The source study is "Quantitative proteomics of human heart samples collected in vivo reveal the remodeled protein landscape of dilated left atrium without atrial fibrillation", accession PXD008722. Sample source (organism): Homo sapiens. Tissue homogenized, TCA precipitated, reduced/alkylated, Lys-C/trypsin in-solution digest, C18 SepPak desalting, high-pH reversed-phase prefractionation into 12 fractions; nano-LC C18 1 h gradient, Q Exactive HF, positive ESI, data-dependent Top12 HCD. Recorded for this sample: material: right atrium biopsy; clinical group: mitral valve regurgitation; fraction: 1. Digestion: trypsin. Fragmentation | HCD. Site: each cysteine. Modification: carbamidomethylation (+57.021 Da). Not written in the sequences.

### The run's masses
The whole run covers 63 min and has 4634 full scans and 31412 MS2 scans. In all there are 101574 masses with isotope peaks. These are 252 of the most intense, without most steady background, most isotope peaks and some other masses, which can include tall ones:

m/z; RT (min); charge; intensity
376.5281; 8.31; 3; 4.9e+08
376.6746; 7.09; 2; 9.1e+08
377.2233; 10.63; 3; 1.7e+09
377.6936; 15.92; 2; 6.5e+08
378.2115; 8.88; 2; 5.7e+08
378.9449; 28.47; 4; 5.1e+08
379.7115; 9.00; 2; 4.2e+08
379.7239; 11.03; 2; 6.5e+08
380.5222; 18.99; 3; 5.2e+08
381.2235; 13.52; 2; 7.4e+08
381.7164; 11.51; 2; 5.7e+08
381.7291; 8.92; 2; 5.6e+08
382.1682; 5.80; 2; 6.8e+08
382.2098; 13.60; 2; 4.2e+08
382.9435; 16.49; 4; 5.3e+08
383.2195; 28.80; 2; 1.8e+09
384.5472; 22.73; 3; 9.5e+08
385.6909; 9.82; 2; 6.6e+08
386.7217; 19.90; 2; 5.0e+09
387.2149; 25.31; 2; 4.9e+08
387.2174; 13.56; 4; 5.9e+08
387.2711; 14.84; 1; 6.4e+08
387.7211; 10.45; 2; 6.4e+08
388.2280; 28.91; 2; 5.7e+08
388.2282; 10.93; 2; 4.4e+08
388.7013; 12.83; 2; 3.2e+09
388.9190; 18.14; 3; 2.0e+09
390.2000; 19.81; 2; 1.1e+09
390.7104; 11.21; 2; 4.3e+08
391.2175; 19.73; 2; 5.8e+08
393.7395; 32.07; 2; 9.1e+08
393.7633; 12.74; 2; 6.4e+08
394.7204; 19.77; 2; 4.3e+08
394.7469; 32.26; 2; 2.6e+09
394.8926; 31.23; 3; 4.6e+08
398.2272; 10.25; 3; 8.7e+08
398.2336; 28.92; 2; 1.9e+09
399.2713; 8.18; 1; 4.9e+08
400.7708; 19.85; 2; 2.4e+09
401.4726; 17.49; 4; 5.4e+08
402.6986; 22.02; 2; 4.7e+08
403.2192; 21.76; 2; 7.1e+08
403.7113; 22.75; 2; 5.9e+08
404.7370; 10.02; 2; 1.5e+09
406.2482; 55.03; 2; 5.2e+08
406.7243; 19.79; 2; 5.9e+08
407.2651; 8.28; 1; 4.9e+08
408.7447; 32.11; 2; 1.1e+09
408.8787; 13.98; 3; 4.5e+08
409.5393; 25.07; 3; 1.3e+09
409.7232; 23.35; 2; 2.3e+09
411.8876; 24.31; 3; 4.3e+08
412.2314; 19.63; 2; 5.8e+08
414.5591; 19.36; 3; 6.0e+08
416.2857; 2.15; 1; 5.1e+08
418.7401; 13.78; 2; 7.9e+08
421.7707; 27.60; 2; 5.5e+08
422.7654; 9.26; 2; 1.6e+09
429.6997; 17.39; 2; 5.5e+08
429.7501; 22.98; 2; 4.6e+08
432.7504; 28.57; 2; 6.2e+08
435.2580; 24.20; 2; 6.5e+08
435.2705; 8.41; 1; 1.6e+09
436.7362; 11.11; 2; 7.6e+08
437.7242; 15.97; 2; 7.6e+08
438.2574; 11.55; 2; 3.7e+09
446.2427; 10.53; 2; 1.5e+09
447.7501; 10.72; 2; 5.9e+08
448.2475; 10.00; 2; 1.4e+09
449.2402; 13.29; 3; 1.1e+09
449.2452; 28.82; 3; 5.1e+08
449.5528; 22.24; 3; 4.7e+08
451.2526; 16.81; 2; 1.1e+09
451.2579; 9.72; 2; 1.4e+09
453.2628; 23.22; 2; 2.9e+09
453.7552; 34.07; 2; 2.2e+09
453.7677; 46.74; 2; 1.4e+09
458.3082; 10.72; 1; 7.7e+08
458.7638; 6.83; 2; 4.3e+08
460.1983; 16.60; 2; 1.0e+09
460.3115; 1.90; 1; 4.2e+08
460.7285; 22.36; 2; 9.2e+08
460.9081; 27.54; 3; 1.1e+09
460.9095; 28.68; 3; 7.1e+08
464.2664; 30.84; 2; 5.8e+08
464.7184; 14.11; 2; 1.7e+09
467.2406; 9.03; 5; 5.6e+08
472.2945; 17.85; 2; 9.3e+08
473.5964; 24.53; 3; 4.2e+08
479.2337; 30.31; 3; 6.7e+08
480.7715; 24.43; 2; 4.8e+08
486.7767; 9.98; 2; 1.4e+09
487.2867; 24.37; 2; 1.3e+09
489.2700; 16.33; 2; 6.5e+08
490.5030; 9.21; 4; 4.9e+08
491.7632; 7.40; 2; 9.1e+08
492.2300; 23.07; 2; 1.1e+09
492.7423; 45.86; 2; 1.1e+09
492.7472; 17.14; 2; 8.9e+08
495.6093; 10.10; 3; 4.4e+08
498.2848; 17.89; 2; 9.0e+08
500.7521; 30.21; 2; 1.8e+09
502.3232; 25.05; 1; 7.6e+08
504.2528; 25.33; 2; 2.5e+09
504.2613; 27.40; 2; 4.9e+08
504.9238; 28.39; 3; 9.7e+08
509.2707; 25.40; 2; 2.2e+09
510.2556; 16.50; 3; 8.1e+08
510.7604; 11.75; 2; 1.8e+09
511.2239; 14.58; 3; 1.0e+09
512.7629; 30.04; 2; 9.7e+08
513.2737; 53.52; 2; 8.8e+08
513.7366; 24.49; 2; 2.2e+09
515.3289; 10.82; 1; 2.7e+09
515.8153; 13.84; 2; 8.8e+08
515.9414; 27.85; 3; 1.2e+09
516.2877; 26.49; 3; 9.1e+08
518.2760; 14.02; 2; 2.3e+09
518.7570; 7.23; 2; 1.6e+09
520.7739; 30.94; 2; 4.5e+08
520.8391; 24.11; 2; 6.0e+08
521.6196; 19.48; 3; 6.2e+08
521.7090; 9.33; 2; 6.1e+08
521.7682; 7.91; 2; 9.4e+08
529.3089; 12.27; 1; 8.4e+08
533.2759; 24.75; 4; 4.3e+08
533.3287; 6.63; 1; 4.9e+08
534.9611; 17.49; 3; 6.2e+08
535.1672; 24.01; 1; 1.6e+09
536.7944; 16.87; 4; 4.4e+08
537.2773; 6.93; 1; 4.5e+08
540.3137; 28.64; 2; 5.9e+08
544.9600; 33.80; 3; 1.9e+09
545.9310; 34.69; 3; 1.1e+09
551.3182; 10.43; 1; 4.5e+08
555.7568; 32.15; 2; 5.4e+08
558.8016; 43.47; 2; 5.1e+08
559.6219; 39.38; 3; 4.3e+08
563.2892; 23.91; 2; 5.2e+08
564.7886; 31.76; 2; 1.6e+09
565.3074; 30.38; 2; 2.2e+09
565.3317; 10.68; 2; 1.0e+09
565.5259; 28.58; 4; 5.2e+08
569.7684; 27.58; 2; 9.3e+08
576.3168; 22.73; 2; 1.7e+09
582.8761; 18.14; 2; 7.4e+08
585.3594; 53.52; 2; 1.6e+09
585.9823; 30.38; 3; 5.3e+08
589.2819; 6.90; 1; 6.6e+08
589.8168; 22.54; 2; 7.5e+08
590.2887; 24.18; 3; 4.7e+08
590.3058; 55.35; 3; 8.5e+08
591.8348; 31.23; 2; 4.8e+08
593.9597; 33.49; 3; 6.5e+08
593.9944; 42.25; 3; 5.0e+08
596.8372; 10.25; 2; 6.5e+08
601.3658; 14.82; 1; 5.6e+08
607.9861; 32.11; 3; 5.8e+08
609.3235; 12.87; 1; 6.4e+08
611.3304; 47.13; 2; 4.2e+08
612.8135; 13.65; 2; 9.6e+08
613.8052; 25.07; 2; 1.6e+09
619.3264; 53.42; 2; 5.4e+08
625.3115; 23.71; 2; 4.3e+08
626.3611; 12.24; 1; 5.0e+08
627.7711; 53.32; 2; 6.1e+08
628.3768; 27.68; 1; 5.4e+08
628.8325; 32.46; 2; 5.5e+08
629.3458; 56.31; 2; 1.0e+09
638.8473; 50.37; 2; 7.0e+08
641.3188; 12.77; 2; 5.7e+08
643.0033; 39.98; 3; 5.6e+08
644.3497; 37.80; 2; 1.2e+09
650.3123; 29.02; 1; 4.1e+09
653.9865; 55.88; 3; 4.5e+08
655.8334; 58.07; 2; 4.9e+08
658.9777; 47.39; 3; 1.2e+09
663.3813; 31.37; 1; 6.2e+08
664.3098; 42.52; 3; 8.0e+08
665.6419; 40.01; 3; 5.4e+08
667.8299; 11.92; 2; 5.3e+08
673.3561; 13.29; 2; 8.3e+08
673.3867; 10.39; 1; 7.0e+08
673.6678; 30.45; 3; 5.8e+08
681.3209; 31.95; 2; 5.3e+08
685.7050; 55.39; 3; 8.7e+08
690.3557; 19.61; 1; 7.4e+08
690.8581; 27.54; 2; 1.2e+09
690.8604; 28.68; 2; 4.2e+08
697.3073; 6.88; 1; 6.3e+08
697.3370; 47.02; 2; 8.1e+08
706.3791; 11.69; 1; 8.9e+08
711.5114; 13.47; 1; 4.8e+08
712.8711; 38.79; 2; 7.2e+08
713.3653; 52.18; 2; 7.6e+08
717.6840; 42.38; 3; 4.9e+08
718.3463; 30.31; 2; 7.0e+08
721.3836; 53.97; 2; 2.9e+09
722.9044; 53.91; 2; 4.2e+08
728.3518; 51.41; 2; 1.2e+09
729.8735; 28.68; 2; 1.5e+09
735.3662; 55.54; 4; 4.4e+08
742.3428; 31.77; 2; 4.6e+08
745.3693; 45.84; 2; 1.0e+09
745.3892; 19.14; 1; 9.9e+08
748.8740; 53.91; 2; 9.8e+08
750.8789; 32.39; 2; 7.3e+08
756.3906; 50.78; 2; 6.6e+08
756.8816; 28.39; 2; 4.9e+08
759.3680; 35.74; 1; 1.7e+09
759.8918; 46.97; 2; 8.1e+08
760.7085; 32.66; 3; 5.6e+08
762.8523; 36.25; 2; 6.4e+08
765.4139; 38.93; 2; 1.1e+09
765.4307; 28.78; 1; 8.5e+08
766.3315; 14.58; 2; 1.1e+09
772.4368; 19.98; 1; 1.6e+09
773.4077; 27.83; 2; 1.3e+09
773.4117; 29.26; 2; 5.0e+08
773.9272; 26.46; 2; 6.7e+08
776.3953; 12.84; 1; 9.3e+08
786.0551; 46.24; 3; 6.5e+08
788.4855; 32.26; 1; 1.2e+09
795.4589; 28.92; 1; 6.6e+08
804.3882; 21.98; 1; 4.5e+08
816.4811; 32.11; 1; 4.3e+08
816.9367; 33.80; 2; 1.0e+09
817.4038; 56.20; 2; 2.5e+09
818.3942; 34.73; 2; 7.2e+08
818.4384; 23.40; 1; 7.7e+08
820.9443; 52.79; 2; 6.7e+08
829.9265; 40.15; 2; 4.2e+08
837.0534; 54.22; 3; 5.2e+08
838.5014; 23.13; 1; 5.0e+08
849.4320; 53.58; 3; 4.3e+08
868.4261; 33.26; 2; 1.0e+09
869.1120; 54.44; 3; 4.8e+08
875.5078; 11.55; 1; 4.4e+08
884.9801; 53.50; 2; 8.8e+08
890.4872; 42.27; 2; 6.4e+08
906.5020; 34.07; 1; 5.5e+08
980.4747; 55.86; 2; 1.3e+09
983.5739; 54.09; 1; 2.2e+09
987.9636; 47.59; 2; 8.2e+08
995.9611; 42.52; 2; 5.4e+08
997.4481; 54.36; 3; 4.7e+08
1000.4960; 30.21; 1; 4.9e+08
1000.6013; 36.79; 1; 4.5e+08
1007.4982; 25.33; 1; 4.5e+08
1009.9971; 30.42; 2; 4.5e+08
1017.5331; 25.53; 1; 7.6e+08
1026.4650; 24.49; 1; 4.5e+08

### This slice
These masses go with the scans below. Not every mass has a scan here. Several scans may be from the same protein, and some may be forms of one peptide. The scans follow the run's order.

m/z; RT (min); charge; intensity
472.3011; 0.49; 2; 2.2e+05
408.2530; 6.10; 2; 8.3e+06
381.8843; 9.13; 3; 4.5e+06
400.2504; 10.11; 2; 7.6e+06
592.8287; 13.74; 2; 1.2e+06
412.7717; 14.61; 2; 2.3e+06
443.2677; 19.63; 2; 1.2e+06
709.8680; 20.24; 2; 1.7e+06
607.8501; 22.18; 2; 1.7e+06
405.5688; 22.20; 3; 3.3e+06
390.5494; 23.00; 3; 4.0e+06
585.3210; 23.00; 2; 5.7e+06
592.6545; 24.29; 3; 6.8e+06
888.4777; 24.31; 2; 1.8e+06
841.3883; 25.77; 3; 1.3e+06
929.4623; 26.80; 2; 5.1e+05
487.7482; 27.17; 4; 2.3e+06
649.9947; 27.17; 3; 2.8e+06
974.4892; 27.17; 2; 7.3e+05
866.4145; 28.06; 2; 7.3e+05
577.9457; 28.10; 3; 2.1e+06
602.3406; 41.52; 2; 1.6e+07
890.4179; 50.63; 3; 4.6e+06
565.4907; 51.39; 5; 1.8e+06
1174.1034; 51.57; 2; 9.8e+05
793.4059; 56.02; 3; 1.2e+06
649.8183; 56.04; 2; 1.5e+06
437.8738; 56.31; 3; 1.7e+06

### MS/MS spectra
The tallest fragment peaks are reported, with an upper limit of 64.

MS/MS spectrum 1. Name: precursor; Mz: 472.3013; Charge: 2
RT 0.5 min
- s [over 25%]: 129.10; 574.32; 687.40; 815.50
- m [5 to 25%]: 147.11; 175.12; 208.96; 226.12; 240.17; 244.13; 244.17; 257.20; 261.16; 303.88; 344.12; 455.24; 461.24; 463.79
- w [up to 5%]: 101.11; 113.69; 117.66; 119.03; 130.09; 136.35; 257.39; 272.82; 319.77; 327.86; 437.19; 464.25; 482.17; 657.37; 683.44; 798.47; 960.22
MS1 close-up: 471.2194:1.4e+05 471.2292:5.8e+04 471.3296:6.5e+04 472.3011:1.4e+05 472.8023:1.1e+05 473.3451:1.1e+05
Fragment matches: 129.10 [y1-18], 687.40 [y6], 815.50 [y7], 574.32 [y5], 261.16 [y2], 461.24 [y4], 240.17 [b2-17], 257.20 [b2], 463.79 [prec-17^2+], 147.11 [y1], 244.13 [y2-17], 683.44 [b6], 101.11 [a1], 130.09 [y1-17], 798.47 [y7-17]
Best match: KKIIAENK
Reliability: 0.99
From: Dihydropyrimidine dehydrogenase [NADP(+)] (DPYD, Q12882)

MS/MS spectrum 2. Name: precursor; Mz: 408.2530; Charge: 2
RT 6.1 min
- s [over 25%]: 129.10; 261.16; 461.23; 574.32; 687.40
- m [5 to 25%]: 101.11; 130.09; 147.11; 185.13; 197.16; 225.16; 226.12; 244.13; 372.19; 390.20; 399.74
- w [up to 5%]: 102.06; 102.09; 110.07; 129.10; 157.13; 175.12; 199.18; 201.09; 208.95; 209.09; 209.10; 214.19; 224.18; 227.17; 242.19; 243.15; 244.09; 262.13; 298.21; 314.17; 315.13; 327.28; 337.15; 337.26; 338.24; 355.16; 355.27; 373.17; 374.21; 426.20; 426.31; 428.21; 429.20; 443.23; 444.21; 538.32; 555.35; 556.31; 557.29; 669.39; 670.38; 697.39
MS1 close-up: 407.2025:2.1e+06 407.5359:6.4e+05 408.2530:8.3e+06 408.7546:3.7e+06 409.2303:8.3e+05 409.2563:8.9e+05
Compared with scan 1, the neutral mass is about 128.10 Da lighter. Shared peaks include scan 1's y1, y2, y4, y5 and y6. Shifted by that mass: that scan's b6 to 555.35 (b5 here).
Fragment matches: 129.10 [y1-18], 574.32 [y5], 261.16 [y2], 687.40 [y6], 461.23 [y4], 147.11 [y1], 372.19 [y3-18], 390.20 [y3], 244.13 [y2-17], 185.13 [IA internal], 399.74 [prec-17^2+], 225.16 [b2-17], 130.09 [y1-17], 101.11 [a1], 224.18 [b2-18], 242.19 [b2], 314.17 [IAE internal], 199.18 [II-28 internal], 201.09 [AE internal], 227.17 [II internal], 214.19 [a2], 428.21 [IAEN internal], 315.13 [AEN internal], 557.29 [y5-17], 243.15 [y2-18], 298.21 [IIA internal], 355.27 [b3], 373.17 [y3-17], 444.21 [y4-17], 670.38 [y6-17], 337.26 [b3-18], 555.35 [b5], 327.28 [a3], 556.31 [y5-18], 102.06 [Imm-E], 157.13 [IA-28 internal], 338.24 [b3-17], 244.09 [EN internal], 669.39 [b6], 443.23 [y4-18], 426.31 [b4], 538.32 [b5-17]
Best match: KIIAENK
Reliability: 0.99
From: Dihydropyrimidine dehydrogenase [NADP(+)] (DPYD, Q12882)

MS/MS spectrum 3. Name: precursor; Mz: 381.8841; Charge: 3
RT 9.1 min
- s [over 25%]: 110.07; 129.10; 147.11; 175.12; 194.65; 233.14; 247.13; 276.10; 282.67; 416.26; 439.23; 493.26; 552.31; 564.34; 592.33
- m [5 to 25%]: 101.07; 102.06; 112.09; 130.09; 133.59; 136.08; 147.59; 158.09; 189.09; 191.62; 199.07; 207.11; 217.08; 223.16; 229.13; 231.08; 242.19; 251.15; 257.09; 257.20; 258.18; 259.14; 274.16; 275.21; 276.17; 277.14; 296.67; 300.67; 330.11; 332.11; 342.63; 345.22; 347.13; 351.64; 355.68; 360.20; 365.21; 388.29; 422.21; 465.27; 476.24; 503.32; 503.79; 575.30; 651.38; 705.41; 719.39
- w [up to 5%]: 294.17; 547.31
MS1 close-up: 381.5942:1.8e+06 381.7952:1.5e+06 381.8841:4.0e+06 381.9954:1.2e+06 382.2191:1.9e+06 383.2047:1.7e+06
Fragment matches: 439.23 [y3], 110.07 [Imm-H], 552.31 [y4], 247.13 [b4^2+], 175.12 [y1], 493.26 [b4], 592.33 [b5], 564.34 [a5], 296.67 [b5^2+], 136.08 [Imm-Y], 503.79 [y8^2+], 276.17 [y2], 651.38 [y5], 259.14 [y2-17], 147.59 [b2^2+], 575.30 [b5-17], 158.09 [y1-17], 476.24 [b4-17], 465.27 [a4], 365.21 [b3], 101.07 [Imm-Q], 277.14 [b2-17], 112.09 [Imm-R-17], 705.41 [b6], 294.17 [b2]
Best match: HRAQVIYTR
Reliability: 0.99
From: Small ribosomal subunit protein eS25 (RPS25, P62851)

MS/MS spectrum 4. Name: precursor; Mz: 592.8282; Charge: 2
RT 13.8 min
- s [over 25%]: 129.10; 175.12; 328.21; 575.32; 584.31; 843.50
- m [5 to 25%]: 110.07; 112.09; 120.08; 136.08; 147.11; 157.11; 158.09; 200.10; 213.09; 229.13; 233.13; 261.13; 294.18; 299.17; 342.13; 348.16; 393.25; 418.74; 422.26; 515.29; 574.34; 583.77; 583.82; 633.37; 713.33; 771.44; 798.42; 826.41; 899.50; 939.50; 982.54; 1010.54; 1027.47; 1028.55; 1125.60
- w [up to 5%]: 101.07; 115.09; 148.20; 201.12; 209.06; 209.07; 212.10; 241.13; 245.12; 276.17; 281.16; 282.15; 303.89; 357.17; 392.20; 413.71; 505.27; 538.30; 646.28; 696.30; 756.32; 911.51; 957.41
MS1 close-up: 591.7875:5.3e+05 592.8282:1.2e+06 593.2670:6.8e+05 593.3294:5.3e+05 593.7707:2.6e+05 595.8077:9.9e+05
Fragment matches: 584.31 [prec-17^2+], 175.12 [y1], 713.33 [b6], 1010.54 [b9], 1028.55 [y9], 939.50 [b8], 826.41 [b7], 982.54 [a9], 229.13 [y2-17], 899.50 [y8], 112.09 [Imm-R-17], 157.11 [y1-18], 200.10 [QA internal], 158.09 [y1-17], 583.82 [prec-18^2+], 771.44 [y7], 798.42 [a7], 413.71 [b7^2+], 696.30 [b6-17], 357.17 [b6^2+], 101.07 [Imm-Q], 911.51 [a8]
Best match: REQANNILAR
Reliability: 0.99
From: Coagulation factor X (F10, P00742)

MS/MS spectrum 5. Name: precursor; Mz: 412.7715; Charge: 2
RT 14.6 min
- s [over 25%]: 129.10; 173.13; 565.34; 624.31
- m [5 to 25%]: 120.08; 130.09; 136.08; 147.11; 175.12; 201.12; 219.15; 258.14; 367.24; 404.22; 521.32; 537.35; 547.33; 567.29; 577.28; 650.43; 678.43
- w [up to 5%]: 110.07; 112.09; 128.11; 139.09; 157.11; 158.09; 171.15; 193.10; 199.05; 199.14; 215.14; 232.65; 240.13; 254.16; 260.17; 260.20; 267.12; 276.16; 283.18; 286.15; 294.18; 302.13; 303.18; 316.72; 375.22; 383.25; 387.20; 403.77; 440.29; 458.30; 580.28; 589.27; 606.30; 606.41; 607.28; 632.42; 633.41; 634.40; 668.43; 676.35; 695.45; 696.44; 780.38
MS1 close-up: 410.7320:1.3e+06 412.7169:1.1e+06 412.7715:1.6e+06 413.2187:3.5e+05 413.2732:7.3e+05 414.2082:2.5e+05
Fragment matches: 565.34 [b5], 129.10 [y1-18], 147.11 [y1], 650.43 [a6], 130.09 [y1-17], 367.24 [b3], 547.33 [b5-18], 678.43 [b6], 537.35 [a5], 260.20 [y2], 458.30 [y4], 403.77 [prec-18^2+], 254.16 [b2], 232.65 [b4^2+], 283.18 [b5^2+], 112.09 [Imm-R-17], 668.43 [y6], 440.29 [y4-18]
Best match: RPIPTIK
Reliability: 0.99
From: Dihydropyrimidine dehydrogenase [NADP(+)] (DPYD, Q12882)

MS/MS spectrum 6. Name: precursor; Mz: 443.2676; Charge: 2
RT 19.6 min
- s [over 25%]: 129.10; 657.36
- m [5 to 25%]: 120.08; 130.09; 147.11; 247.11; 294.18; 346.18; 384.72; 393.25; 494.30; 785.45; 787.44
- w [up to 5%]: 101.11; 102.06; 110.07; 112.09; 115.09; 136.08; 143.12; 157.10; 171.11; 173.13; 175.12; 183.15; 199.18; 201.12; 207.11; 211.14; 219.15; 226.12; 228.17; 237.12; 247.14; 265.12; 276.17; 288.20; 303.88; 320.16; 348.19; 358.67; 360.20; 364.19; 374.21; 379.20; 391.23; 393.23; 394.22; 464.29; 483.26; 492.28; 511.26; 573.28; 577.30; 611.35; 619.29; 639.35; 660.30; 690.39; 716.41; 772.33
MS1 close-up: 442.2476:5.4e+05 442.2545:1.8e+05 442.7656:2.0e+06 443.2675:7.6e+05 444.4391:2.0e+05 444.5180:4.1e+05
Fragment matches: 129.10 [y1-18], 657.36 [y5], 294.18 [y2], 147.11 [y1], 785.45 [y6], 120.08 [Imm-F], 346.18 [YTV-18 internal], 130.09 [y1-17], 494.30 [y4], 247.11 [YT-18 internal], 393.25 [y3], 384.72 [y6-17^2+], 639.35 [y5-18], 228.17 [b2], 393.23 [y6^2+], 276.17 [y2-18], 364.19 [YTV internal], 136.08 [Imm-Y], 348.19 [TVF internal], 265.12 [YT internal], 201.12 [TV internal], 492.28 [b4], 211.14 [b2-17], 247.14 [VF internal], 219.15 [VF-28 internal], 173.13 [TV-28 internal], 391.23 [b3], 511.26 [YTVF internal], 101.11 [Imm-K], 237.12 [YT-28 internal], 464.29 [a4]
Best match: VKYTVFK selected as M+1
Reliability: 0.99
From: Ubiquitin carboxyl-terminal hydrolase 7 (USP7, Q93009)

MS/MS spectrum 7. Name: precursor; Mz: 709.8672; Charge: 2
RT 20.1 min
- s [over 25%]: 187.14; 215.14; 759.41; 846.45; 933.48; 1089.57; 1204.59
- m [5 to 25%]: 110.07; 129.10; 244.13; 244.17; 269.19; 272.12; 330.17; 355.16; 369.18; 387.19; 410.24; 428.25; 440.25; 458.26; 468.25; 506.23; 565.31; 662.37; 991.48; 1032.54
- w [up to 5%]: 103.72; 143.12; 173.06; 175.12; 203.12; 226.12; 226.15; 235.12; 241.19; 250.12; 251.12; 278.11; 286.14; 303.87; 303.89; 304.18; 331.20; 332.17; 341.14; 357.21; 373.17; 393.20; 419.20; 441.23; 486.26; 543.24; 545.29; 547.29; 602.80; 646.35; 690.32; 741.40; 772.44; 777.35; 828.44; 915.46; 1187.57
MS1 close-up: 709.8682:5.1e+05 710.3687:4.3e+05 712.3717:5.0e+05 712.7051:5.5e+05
Fragment matches: 933.48 [y9], 187.14 [a2], 759.41 [y7], 1204.59 [y12], 846.45 [y8], 1089.57 [y11], 215.14 [b2], 428.25 [y4], 387.19 [b4], 244.17 [y2], 330.17 [b3], 458.26 [a5], 468.25 [b5-18], 244.13 [GVS internal], 272.12 [N(deam)GV internal], 110.07 [Imm-H], 129.10 [y1-18], 662.37 [y6], 1032.54 [y10], 410.24 [y4-18], 369.18 [b4-18], 565.31 [y5], 991.48 [b10], 486.26 [b5], 915.46 [y9-18], 286.14 [LN(deam)G internal], 173.06 [N(deam)G internal], 547.29 [y5-18], 602.80 [y12^2+], 331.20 [y3], 235.12 [PH internal], 332.17 [PPH internal], 741.40 [y7-18], 545.29 [y11^2+], 419.20 [SPPH internal], 226.12 [GVS-18 internal], 828.44 [y8-18], 1187.57 [y12-17], 226.15 [y2-18]
Best match: TLN(deam)GVSSPPHPSPK
Reliability: 0.99
From: Protein phosphatase 1 regulatory subunit 12C (PPP1R12C, Q9BZL4)

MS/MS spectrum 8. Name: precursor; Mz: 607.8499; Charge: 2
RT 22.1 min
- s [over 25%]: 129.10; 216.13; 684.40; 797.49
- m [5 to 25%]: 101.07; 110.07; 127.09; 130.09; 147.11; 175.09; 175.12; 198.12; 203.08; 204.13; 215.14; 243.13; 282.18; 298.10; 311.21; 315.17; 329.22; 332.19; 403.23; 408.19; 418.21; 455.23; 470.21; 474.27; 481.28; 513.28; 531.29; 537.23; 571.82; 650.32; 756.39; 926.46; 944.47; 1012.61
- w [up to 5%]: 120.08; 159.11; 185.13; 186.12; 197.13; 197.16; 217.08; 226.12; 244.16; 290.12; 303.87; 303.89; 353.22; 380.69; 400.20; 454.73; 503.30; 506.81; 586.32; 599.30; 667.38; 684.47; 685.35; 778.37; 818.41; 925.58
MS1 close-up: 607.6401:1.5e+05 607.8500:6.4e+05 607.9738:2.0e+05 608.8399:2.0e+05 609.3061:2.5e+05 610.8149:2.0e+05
Fragment matches: 684.40 [y7], 129.10 [y1-18], 216.13 [SK internal], 797.49 [y8], 531.29 [b5], 175.09 [a2], 1012.61 [y10], 513.28 [b5-18], 204.13 [y2], 474.27 [y5], 147.11 [y1], 203.08 [b2], 403.23 [y4], 311.21 [SKL-18 internal], 198.12 [SK-18 internal], 332.19 [y3], 329.22 [SKL internal], 315.17 [y3-17], 130.09 [y1-17], 481.28 [PLAAQ internal], 101.07 [Imm-Q], 418.21 [b4], 282.18 [PLA internal], 925.58 [y9], 290.12 [b3], 503.30 [a5], 400.20 [b4-18], 353.22 [PLAA internal], 185.13 [LA internal], 506.81 [y10^2+], 186.12 [y2-18], 667.38 [y7-17]
Best match: AMSKLPLAAQGK
Reliability: 0.99
From: Ubiquitin-protein ligase E3A (UBE3A, Q05086)

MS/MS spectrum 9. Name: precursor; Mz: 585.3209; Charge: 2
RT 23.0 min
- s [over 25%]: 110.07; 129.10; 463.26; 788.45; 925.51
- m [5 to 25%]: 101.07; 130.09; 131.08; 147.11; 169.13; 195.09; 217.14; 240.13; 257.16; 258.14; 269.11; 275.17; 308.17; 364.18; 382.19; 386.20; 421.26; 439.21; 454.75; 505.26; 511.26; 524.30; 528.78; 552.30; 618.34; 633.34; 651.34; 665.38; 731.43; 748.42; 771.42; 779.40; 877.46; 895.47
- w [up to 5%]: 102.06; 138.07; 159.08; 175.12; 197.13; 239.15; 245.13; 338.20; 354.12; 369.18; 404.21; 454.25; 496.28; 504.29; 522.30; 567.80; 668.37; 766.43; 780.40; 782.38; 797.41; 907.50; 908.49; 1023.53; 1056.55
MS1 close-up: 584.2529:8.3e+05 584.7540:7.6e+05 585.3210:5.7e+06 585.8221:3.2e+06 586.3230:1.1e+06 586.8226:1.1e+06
Fragment matches: 463.26 [y8^2+], 788.45 [y7], 110.07 [Imm-H], 925.51 [y8], 129.10 [y1-18], 382.19 [b3], 258.14 [y2-17], 217.14 [a2], 618.34 [y5], 147.11 [y1], 275.17 [y2], 552.30 [b5], 257.16 [y2-18], 505.26 [y4], 439.21 [b4], 528.78 [y9^2+], 195.09 [HG internal], 731.43 [y6], 130.09 [y1-17], 269.11 [MH internal], 308.17 [HGI internal], 364.18 [b3-18], 421.26 [HGIL internal], 665.38 [b6], 454.75 [y8-17^2+], 895.47 [b8], 101.07 [Imm-Q], 748.42 [b7-18], 386.20 [y3-18], 877.46 [b8-18], 771.42 [y7-17], 524.30 [a5], 102.06 [Imm-E], 404.21 [y3], 454.25 [y8-18^2+], 766.43 [b7], 907.50 [y8-18], 245.13 [b2], 1023.53 [b9], 1056.55 [y9], 908.49 [y8-17]
Best match: LMHGILTEQK
Reliability: 0.99
From: Estradiol 17-beta-dehydrogenase 11 (HSD17B11, Q8NBQ5)

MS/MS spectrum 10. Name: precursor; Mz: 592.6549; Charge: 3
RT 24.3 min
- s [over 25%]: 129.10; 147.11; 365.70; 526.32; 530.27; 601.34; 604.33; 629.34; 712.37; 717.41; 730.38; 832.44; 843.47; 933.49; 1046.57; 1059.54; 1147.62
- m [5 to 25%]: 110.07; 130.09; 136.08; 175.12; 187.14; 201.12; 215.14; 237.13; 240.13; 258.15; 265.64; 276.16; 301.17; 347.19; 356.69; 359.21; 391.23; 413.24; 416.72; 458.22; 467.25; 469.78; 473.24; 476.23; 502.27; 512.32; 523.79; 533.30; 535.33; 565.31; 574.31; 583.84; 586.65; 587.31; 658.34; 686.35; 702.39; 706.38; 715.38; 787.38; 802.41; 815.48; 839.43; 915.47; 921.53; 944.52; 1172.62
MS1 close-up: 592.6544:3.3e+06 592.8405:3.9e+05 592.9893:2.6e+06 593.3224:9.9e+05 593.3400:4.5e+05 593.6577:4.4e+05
Fragment matches: 530.27 [b5], 933.49 [y8], 730.38 [b7], 629.34 [b6], 129.10 [y1-18], 365.70 [b7^2+], 832.44 [y7], 712.37 [b7-18], 147.11 [y1], 601.34 [a6], 717.41 [y6], 1059.54 [b10], 1046.57 [y9], 1147.62 [y10], 604.33 [y5], 843.47 [b8], 187.14 [TL-28 internal], 476.23 [y4], 130.09 [y1-17], 467.25 [y8^2+], 356.69 [b7-18^2+], 359.21 [y6^2+], 815.48 [a8], 473.24 [b4], 347.19 [y3], 458.22 [y4-18], 265.64 [b5^2+], 215.14 [TL internal], 258.15 [y2-18], 586.65 [prec-18^3+], 702.39 [a7], 1172.62 [b11], 201.12 [VT internal], 413.24 [b8-18^2+], 523.79 [y9^2+], 237.13 [b4^2+], 915.47 [y8-18], 416.72 [y7^2+], 944.52 [b9], 574.31 [y10^2+], 715.38 [b13^2+], 502.27 [a5], 565.31 [y10-18^2+], 706.38 [b13-18^2+], 276.16 [y2]
Best match: RSTQGVTLTDLKEAEK
Reliability: 0.99
From: Protein phosphatase 1 regulatory subunit 12C (PPP1R12C, Q9BZL4)

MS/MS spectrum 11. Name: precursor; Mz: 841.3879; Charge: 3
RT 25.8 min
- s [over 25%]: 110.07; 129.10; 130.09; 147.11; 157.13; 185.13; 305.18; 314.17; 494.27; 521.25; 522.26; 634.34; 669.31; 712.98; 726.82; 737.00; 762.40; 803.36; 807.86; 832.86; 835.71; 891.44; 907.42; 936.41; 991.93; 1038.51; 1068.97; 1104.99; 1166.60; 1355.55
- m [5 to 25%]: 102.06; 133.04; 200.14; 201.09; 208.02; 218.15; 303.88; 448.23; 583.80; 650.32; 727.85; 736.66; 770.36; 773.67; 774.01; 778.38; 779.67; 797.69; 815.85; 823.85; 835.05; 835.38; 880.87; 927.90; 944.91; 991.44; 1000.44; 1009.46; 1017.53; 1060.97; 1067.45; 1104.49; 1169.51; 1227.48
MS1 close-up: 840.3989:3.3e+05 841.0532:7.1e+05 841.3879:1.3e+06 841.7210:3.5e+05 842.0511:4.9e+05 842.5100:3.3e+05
Fragment matches: 1038.51 [y9], 129.10 [y1-18], 305.18 [y3], 835.71 [prec-17^3+ iso1], 891.44 [y8], 521.25 [y5], 991.93 [b16-18^2+], 1068.97 [y17^2+], 185.13 [b2], 147.11 [y1], 737.00 [y18^3+ iso1], 1166.60 [y10], 522.26 [b5], 314.17 [b3], 110.07 [Imm-H], 157.13 [a2], 807.86 [y13^2+], 1104.99 [y18^2+ iso1], 907.42 [b8], 803.36 [y20^3+], 762.40 [y7], 634.34 [y6], 936.41 [y15^2+], 130.09 [y1-17], 494.27 [a5], 1355.55 [b11], 779.67 [y19^3+], 218.15 [y2], 1000.44 [y16^2+], 1067.45 [b9], 736.66 [y18^3+], 778.38 [b7], 650.32 [b6], 835.38 [prec-17^3+], 133.04 [Imm-C(cam)], 1104.49 [y18^2+], 583.80 [y10^2+], 927.90 [y15-17^2+], 102.06 [Imm-E], 727.85 [y12^2+], 991.44 [y16-18^2+], 201.09 [AE internal], 835.05 [prec-18^3+], 815.85 [b13^2+], 1227.48 [b10], 200.14 [y2-18]
Best match: LAEAHQQECCQKFEQLSESAK selected as M+1
Reliability: 0.99
From: Sorting nexin-5 (SNX5, Q9Y5X3)

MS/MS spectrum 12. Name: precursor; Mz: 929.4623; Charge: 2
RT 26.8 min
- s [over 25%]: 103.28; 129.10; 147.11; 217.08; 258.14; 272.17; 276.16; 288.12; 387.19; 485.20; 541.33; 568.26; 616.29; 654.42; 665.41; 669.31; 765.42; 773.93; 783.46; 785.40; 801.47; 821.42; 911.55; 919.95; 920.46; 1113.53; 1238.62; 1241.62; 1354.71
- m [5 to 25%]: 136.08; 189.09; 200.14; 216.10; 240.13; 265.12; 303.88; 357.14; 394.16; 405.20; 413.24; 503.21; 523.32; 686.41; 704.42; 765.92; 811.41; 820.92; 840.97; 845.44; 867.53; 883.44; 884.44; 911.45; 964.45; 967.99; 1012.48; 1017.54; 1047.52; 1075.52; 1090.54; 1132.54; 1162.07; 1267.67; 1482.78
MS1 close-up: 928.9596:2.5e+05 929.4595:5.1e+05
Fragment matches: 1113.53 [y9], 1241.62 [y10], 129.10 [y1-18], 276.16 [y2], 920.46 [prec-18^2+ iso1], 258.14 [y2-18], 217.08 [b2], 1354.71 [y11], 669.31 [y5], 147.11 [y1], 288.12 [b3], 616.29 [b6], 568.26 [y4], 387.19 [y3-18], 919.95 [prec-18^2+], 821.42 [y14^2+ iso1], 785.40 [y13^2+], 485.20 [b5-18], 1012.48 [y8], 405.20 [y3], 136.08 [Imm-Y], 189.09 [a2], 503.21 [b5], 1075.52 [b10], 820.92 [y14^2+], 216.10 [SQ internal], 884.44 [y7 iso1], 1482.78 [y12], 357.14 [b4-18], 845.44 [b8], 883.44 [y7], 394.16 [TYE internal], 265.12 [TY internal]
Best match: SEASQLKTETITYEEK selected as M+1
Reliability: 0.99
From: Trafficking kinesin-binding protein 1 (TRAK1, Q9UPV9)

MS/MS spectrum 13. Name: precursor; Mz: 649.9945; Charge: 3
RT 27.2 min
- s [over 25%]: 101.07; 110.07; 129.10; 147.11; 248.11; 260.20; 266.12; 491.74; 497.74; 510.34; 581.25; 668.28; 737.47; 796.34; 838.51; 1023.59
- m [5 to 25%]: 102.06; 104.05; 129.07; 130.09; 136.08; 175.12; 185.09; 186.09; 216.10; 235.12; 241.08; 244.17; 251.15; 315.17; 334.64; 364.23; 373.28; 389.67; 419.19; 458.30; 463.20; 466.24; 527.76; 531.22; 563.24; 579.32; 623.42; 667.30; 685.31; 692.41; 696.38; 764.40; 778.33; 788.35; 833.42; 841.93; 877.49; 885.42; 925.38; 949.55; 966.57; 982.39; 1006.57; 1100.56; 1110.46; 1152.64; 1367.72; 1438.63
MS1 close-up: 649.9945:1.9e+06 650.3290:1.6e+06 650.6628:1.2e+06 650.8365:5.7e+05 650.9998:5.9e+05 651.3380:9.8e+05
Fragment matches: 110.07 [Imm-H], 266.12 [b3], 129.10 [y1-18], 838.51 [y7], 1023.59 [y9], 147.11 [y1], 248.11 [b3-18], 796.34 [b8], 510.34 [y4], 581.25 [b6], 668.28 [b7], 101.07 [a2], 737.47 [y6], 260.20 [y2], 102.06 [Imm-E], 130.09 [y1-17], 841.93 [y15^2+], 925.38 [b9], 1152.64 [y10], 373.28 [y3], 982.39 [b10], 251.15 [LH internal], 778.33 [b8-18], 563.24 [b6-18], 623.42 [y5], 216.10 [SQ internal], 186.09 [GQ internal], 966.57 [y8], 949.55 [y8-17], 1006.57 [y9-17], 185.09 [PS internal], 833.42 [y15-17^2+], 788.35 [b15^2+], 235.12 [HP internal], 364.23 [LHL internal], 129.07 [b2], 389.67 [b8-18^2+], 104.05 [Imm-M], 1110.46 [b11], 1438.63 [b14], 1367.72 [y12], 466.24 [TNLH internal], 531.22 [PSMSQ internal], 463.20 [b9^2+], 334.64 [b7^2+]
Best match: GAHPSMSQEGQTNLHLLK
Reliability: 0.99
From: Isoform 6 of Titin (TTN, Q8WZ42-6)

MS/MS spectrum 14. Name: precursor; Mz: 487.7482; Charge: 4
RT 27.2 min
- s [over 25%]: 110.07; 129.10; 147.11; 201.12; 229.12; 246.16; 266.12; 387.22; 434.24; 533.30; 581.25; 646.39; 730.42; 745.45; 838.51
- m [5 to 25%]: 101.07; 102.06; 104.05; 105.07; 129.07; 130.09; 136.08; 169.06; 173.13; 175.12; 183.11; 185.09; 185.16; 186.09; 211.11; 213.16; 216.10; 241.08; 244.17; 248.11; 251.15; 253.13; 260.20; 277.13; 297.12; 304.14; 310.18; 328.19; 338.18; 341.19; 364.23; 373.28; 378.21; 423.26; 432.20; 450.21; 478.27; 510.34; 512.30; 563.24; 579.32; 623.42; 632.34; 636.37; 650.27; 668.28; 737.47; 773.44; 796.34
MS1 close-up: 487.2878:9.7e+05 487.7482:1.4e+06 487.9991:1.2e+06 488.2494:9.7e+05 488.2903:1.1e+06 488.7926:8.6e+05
Same neutral mass as scan 13, at another charge and at about the same time. Shared peaks include that scan's b8, y1, y2, y3, y4, y5, y6 and y7.
Fragment matches: 110.07 [Imm-H], 266.12 [b3], 147.11 [y1], 129.10 [y1-18], 838.51 [y7], 581.25 [b6], 450.21 [b5], 130.09 [y1-17], 510.34 [y4], 101.07 [a2], 260.20 [y2], 650.27 [b7-18], 102.06 [Imm-E], 737.47 [y6], 563.24 [b6-18], 373.28 [y3], 248.11 [b3-18], 104.05 [Imm-M], 668.28 [b7], 623.42 [y5], 796.34 [b8], 432.20 [b5-18], 129.07 [b2], 512.30 [y9^2+], 364.23 [LHL internal], 478.27 [NLHL internal], 632.34 [y11-17^2+]
Best match: GAHPSMSQEGQTNLHLLK
Reliability: 0.99
From: Isoform 6 of Titin (TTN, Q8WZ42-6)

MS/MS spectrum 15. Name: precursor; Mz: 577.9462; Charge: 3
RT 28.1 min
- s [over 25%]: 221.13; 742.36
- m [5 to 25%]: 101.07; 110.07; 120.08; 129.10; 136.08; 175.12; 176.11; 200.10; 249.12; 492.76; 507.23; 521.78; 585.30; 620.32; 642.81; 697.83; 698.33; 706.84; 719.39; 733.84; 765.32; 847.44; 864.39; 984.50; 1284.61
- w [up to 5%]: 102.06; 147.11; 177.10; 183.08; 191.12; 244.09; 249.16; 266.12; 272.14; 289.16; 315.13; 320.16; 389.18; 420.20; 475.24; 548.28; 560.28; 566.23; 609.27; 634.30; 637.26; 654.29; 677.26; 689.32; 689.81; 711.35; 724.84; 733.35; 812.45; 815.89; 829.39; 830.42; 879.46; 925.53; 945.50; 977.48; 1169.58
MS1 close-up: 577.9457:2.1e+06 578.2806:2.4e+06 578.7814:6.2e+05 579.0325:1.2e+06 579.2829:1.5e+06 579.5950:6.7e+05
Fragment matches: 221.13 [a2], 742.36 [y13^2+], 847.44 [y7], 249.12 [b2], 620.32 [y5], 120.08 [Imm-F], 719.39 [y6], 698.33 [y12-17^2+], 507.23 [y4], 984.50 [y8], 642.81 [y11^2+], 492.76 [y8^2+], 585.30 [y10^2+], 733.84 [y13-17^2+], 110.07 [Imm-H], 101.07 [Imm-Q], 697.83 [y12-18^2+], 175.12 [y1], 200.10 [AQ internal], 1284.61 [y11], 706.84 [y12^2+], 815.89 [y14^2+], 634.30 [y11-17^2+], 320.16 [b3], 420.20 [y3], 733.35 [y13-18^2+], 1169.58 [y10], 830.42 [y7-17], 289.16 [y2], 266.12 [QH internal], 315.13 [AQD internal], 272.14 [y2-17], 244.09 [QD internal]
Best match: TFAQDGQHQVLSMNR
Reliability: 0.99
From: Transcription elongation factor, mitochondrial (TEFM, Q96QE5)

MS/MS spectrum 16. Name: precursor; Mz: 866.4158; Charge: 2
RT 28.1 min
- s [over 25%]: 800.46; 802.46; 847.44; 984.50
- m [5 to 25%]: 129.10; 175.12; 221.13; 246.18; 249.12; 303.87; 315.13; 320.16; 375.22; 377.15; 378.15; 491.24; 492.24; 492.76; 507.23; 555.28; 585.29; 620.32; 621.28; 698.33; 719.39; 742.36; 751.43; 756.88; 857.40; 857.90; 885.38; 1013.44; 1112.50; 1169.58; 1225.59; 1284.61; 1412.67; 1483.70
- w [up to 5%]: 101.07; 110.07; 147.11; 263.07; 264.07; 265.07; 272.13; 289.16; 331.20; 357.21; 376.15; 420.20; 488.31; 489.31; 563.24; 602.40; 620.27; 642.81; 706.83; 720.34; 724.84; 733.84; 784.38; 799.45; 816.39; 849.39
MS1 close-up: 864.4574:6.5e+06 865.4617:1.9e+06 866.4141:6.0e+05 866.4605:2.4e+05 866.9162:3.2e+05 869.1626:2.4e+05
Same neutral mass as scan 15, in a different charge state and at about the same time. The peaks in common include that scan's y8, y8^2+, y10, y10^2+, y11, y11^2+, y12^2+ and y13^2+.
Fragment matches: 984.50 [y8], 847.44 [y7], 507.23 [y4], 742.36 [y13^2+], 1169.58 [y10], 221.13 [a2], 1284.61 [y11], 249.12 [b2], 719.39 [y6], 857.90 [prec-17^2+], 1013.44 [b9], 585.29 [y10^2+], 857.40 [prec-18^2+], 1112.50 [b10], 320.16 [b3], 175.12 [y1], 885.38 [b8], 1483.70 [y13], 1225.59 [b11], 698.33 [y12-17^2+], 1412.67 [y12], 492.76 [y8^2+], 315.13 [AQD internal], 733.84 [y13-17^2+], 101.07 [Imm-Q], 420.20 [y3], 289.16 [y2], 620.27 [b6], 563.24 [b5], 642.81 [y11^2+], 706.83 [y12^2+], 110.07 [Imm-H], 272.13 [y2-17]
Best match: TFAQDGQHQVLSMNR
Reliability: 0.99
From: Transcription elongation factor, mitochondrial (TEFM, Q96QE5)

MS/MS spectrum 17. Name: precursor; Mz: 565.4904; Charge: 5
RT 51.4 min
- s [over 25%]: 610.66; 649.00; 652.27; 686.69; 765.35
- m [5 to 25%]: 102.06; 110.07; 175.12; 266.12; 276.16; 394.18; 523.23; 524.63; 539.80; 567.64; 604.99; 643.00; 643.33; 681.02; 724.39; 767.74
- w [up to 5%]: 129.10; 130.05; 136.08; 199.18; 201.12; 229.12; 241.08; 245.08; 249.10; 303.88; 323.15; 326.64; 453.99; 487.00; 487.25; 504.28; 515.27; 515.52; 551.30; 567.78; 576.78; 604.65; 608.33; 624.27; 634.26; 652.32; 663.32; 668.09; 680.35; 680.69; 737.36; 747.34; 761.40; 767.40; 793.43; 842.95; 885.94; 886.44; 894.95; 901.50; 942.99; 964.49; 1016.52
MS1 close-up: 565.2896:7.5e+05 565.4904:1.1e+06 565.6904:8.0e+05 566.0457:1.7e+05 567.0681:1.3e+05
Fragment matches: 649.00 [y16^3+], 652.27 [b6], 686.69 [y17^3+], 765.35 [b7], 610.66 [y15^3+], 523.23 [b5], 724.39 [y18^3+], 567.64 [y14^3+], 394.18 [b4], 102.06 [Imm-E], 110.07 [Imm-H], 524.63 [y13^3+], 266.12 [b2], 175.12 [y1], 276.16 [y4^2+], 767.74 [y19^3+ iso1], 539.80 [y9^2+], 737.36 [a7], 229.12 [LD internal], 747.34 [b7-18], 634.26 [b6-18], 326.64 [b6^2+], 767.40 [y19^3+], 680.35 [y5], 624.27 [a6], 608.33 [y10^2+], 249.10 [b2-17], 201.12 [LD-28 internal], 245.08 [DE internal], 551.30 [y4], 136.08 [Imm-Y], 504.28 [y8^2+], 323.15 [b3], 793.43 [y6], 964.49 [y16-17^2+], 663.32 [y5-17]
Best match: HQGAEELLDEESRIHATLLEYGRR selected as M+1
Reliability: 0.99
From: Coiled-coil domain-containing protein 93 (CCDC93, Q567U6)

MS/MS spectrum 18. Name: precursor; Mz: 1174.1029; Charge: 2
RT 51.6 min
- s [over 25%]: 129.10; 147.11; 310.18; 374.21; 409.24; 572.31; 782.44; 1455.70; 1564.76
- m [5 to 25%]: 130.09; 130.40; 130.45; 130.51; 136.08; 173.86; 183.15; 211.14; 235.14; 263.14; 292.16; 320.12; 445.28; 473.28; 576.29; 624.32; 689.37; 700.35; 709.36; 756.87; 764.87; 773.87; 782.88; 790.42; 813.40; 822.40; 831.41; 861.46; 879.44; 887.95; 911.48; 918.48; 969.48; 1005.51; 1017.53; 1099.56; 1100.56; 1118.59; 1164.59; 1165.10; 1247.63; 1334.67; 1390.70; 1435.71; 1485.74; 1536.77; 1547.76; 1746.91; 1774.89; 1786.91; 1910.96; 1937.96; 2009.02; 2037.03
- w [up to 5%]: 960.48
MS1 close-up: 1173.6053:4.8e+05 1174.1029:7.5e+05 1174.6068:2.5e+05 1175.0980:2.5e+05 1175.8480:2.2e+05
Fragment matches: 1564.76 [b15], 310.18 [y2], 782.44 [y6], 572.31 [y4], 374.21 [PIY internal], 129.10 [y1-18], 409.24 [y3], 147.11 [y1], 1774.89 [b17], 1247.63 [b12], 183.15 [PI-28 internal], 136.08 [Imm-Y], 211.14 [PI internal], 1165.10 [prec-17^2+], 2037.03 [b19], 1536.77 [a15], 861.46 [b8], 1746.91 [a17], 1937.96 [b18], 473.28 [PIYV internal], 790.42 [b7], 1435.71 [b14], 1005.51 [b10], 969.48 [b18^2+], 1118.59 [b11], 263.14 [YV internal], 130.09 [y1-17], 773.87 [b15-18^2+], 1334.67 [b13], 831.41 [b16^2+], 887.95 [b17^2+], 1164.59 [prec-18^2+], 2009.02 [a19], 235.14 [YV-28 internal], 292.16 [y2-18], 1100.56 [y9 iso1], 782.88 [b15^2+], 709.36 [b14-18^2+], 689.37 [b6], 1485.74 [y13], 624.32 [b12^2+], 1099.56 [y9], 911.48 [y7], 918.48 [b9], 879.44 [b17-17^2+], 822.40 [b16-18^2+], 576.29 [b5], 960.48 [b18-18^2+]
Best match: GRTFNLTAGSLESTEPIYVYK selected as M+1
Reliability: 0.99
From: Pyridoxal-dependent decarboxylase domain-containing protein 1 (PDXDC1, Q6P996)

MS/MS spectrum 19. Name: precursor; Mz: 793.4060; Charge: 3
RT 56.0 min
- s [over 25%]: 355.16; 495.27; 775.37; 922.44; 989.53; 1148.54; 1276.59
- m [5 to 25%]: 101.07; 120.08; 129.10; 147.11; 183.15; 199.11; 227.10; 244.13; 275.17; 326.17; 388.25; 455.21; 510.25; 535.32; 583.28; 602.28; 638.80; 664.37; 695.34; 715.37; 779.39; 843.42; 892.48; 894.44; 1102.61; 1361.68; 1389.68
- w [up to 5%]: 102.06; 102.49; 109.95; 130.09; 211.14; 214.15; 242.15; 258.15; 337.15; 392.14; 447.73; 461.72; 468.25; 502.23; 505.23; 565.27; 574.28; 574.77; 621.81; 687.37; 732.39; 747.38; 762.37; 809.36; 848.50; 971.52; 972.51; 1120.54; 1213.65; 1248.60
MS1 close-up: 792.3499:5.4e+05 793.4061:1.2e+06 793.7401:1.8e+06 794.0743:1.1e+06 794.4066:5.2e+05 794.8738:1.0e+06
Fragment matches: 989.53 [y8], 922.44 [b7], 355.16 [PEQ internal], 495.27 [y8^2+], 1148.54 [b9], 1276.59 [b10], 775.37 [b6], 779.39 [y6], 227.10 [PE internal], 1361.68 [a11], 1389.68 [b11], 602.28 [PLDEF internal], 120.08 [Imm-F], 892.48 [y7], 183.15 [LP-28 internal], 101.07 [Imm-Q], 1102.61 [y9], 326.17 [PLD internal], 894.44 [a7], 715.37 [PLDEFL internal], 664.37 [y5], 638.80 [b10^2+], 535.32 [y4], 510.25 [b8^2+], 455.21 [PLDE internal], 388.25 [y3], 199.11 [PE-28 internal], 695.34 [b11^2+], 147.11 [y1], 129.10 [y1-18], 275.17 [y2], 574.77 [b9^2+], 211.14 [LP internal], 392.14 [DEF internal], 1120.54 [a9], 468.25 [PEQL internal], 1248.60 [a10], 102.06 [Imm-E], 242.15 [QL internal], 214.15 [QL-28 internal], 258.15 [y2-17], 1213.65 [y10-17], 505.23 [LDEF internal], 130.09 [y1-17], 747.38 [a6], 502.23 [FPEQ internal], 972.51 [y8-18 iso1], 461.72 [b7^2+], 337.15 [PEQ-18 internal], 971.52 [y8-18]
Best match: INDRFEFPEQLPLDEFLQK
Reliability: 0.99
From: Ubiquitin carboxyl-terminal hydrolase 7 (USP7, Q93009)

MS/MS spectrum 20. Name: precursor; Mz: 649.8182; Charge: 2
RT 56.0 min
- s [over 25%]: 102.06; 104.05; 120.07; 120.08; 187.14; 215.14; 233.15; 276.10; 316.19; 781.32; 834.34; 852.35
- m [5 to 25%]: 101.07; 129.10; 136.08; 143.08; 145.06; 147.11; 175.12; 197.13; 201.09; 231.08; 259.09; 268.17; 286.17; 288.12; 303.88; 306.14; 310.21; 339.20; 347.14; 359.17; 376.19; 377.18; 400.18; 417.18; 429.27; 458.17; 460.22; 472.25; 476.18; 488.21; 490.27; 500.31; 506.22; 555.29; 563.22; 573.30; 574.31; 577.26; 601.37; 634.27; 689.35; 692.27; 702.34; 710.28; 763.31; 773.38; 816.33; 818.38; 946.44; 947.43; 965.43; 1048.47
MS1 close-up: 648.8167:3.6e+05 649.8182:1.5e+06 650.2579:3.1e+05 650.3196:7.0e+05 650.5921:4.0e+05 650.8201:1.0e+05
Fragment matches: 104.05 [Imm-M], 215.14 [y2-18], 276.10 [b3], 120.07 [y1], 233.15 [y2], 852.35 [b9], 120.08 [Imm-F], 834.34 [b9-18], 316.19 [y3-18], 781.32 [b8], 102.06 [y1-18], 268.17 [ALT-18 internal], 763.31 [b8-18], 347.14 [b4], 476.18 [b5], 1048.47 [b11-18], 201.09 [AE internal], 692.27 [b7-18], 377.18 [SFAA internal], 429.27 [y4-18], 947.43 [b10-18], 965.43 [b10], 710.28 [b7], 143.08 [AA internal], 500.31 [y5-18], 458.17 [b5-18], 288.12 [AES internal], 306.14 [SFA internal], 145.06 [b2], 286.17 [ALT internal]
Best match: SGMAESFAALTLT
Reliability: 0.99
From: Isoform 6 of Titin (TTN, Q8WZ42-6)

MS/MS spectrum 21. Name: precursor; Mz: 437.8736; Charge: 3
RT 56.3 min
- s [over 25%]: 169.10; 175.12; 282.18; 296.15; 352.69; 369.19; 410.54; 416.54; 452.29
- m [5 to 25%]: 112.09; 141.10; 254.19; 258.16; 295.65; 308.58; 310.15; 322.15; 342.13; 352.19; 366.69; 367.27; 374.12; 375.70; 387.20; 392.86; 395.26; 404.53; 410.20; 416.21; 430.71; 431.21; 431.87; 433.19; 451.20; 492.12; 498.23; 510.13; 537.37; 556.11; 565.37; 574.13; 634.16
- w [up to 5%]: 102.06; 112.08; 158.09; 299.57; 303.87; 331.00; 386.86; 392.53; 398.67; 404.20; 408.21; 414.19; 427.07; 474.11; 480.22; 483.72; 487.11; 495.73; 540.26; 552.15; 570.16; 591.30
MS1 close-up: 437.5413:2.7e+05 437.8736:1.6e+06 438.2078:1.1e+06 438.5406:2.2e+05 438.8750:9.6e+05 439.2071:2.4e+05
Fragment matches: nothing assigned
Best match: no reliable match

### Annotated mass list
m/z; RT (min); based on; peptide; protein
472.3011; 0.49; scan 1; KKIIAENK; DPYD
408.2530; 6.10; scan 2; KIIAENK; DPYD
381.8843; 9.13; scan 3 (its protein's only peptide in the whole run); HRAQVIYTR; RPS25 (rests on one peptide)
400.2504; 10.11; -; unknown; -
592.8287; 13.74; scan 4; REQANNILAR; F10
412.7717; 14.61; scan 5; RPIPTIK; DPYD
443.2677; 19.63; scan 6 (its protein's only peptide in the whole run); VKYTVFK selected as M+1; USP7 (rests on one peptide)
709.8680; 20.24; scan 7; TLN(deam)GVSSPPHPSPK; PPP1R12C
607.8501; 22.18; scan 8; AMSKLPLAAQGK; UBE3A
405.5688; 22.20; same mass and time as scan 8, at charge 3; AMSKLPLAAQGK; UBE3A
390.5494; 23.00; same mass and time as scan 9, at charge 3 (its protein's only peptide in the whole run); LMHGILTEQK; HSD17B11 (rests on one peptide)
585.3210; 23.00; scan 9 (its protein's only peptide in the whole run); LMHGILTEQK; HSD17B11 (rests on one peptide)
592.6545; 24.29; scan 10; RSTQGVTLTDLKEAEK; PPP1R12C
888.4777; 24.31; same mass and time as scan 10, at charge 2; RSTQGVTLTDLKEAEK; PPP1R12C
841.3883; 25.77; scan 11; LAEAHQQECCQKFEQLSESAK selected as M+1; SNX5
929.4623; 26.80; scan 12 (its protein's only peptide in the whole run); SEASQLKTETITYEEK selected as M+1; TRAK1 (rests on one peptide)
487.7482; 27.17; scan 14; GAHPSMSQEGQTNLHLLK; TTN
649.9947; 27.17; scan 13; GAHPSMSQEGQTNLHLLK; TTN
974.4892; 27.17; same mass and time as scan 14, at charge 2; GAHPSMSQEGQTNLHLLK; TTN
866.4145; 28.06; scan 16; TFAQDGQHQVLSMNR; TEFM
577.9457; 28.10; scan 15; TFAQDGQHQVLSMNR; TEFM
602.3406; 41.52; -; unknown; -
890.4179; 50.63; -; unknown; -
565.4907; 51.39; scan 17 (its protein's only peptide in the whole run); HQGAEELLDEESRIHATLLEYGRR selected as M+1; CCDC93 (rests on one peptide)
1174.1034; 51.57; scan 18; GRTFNLTAGSLESTEPIYVYK selected as M+1; PDXDC1
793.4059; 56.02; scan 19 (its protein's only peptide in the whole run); INDRFEFPEQLPLDEFLQK; USP7 (rests on one peptide)
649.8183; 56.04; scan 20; SGMAESFAALTLT; TTN
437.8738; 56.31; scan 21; unknown; -

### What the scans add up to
- Scans 1, 2 and 5: 3 peptides of Dihydropyrimidine dehydrogenase [NADP(+)] (DPYD, Q12882). These scans cover residues 887-894 and 916-922 of its 1025 residues.
- Scans 6 and 19: 2 peptides of Ubiquitin carboxyl-terminal hydrolase 7 (USP7, Q93009). These scans cover residues 421-439 and 589-595 of its 1102 residues.
- Scans 7 and 10: 2 peptides of Protein phosphatase 1 regulatory subunit 12C (PPP1R12C, Q9BZL4). These scans cover residues 393-406 and 558-573 of its 782 residues.
- Scans 13, 14 and 20: 2 peptides of Isoform 6 of Titin (TTN, Q8WZ42-6). These scans cover residues 4068-4085 and 5592-5604 of its 5604 residues.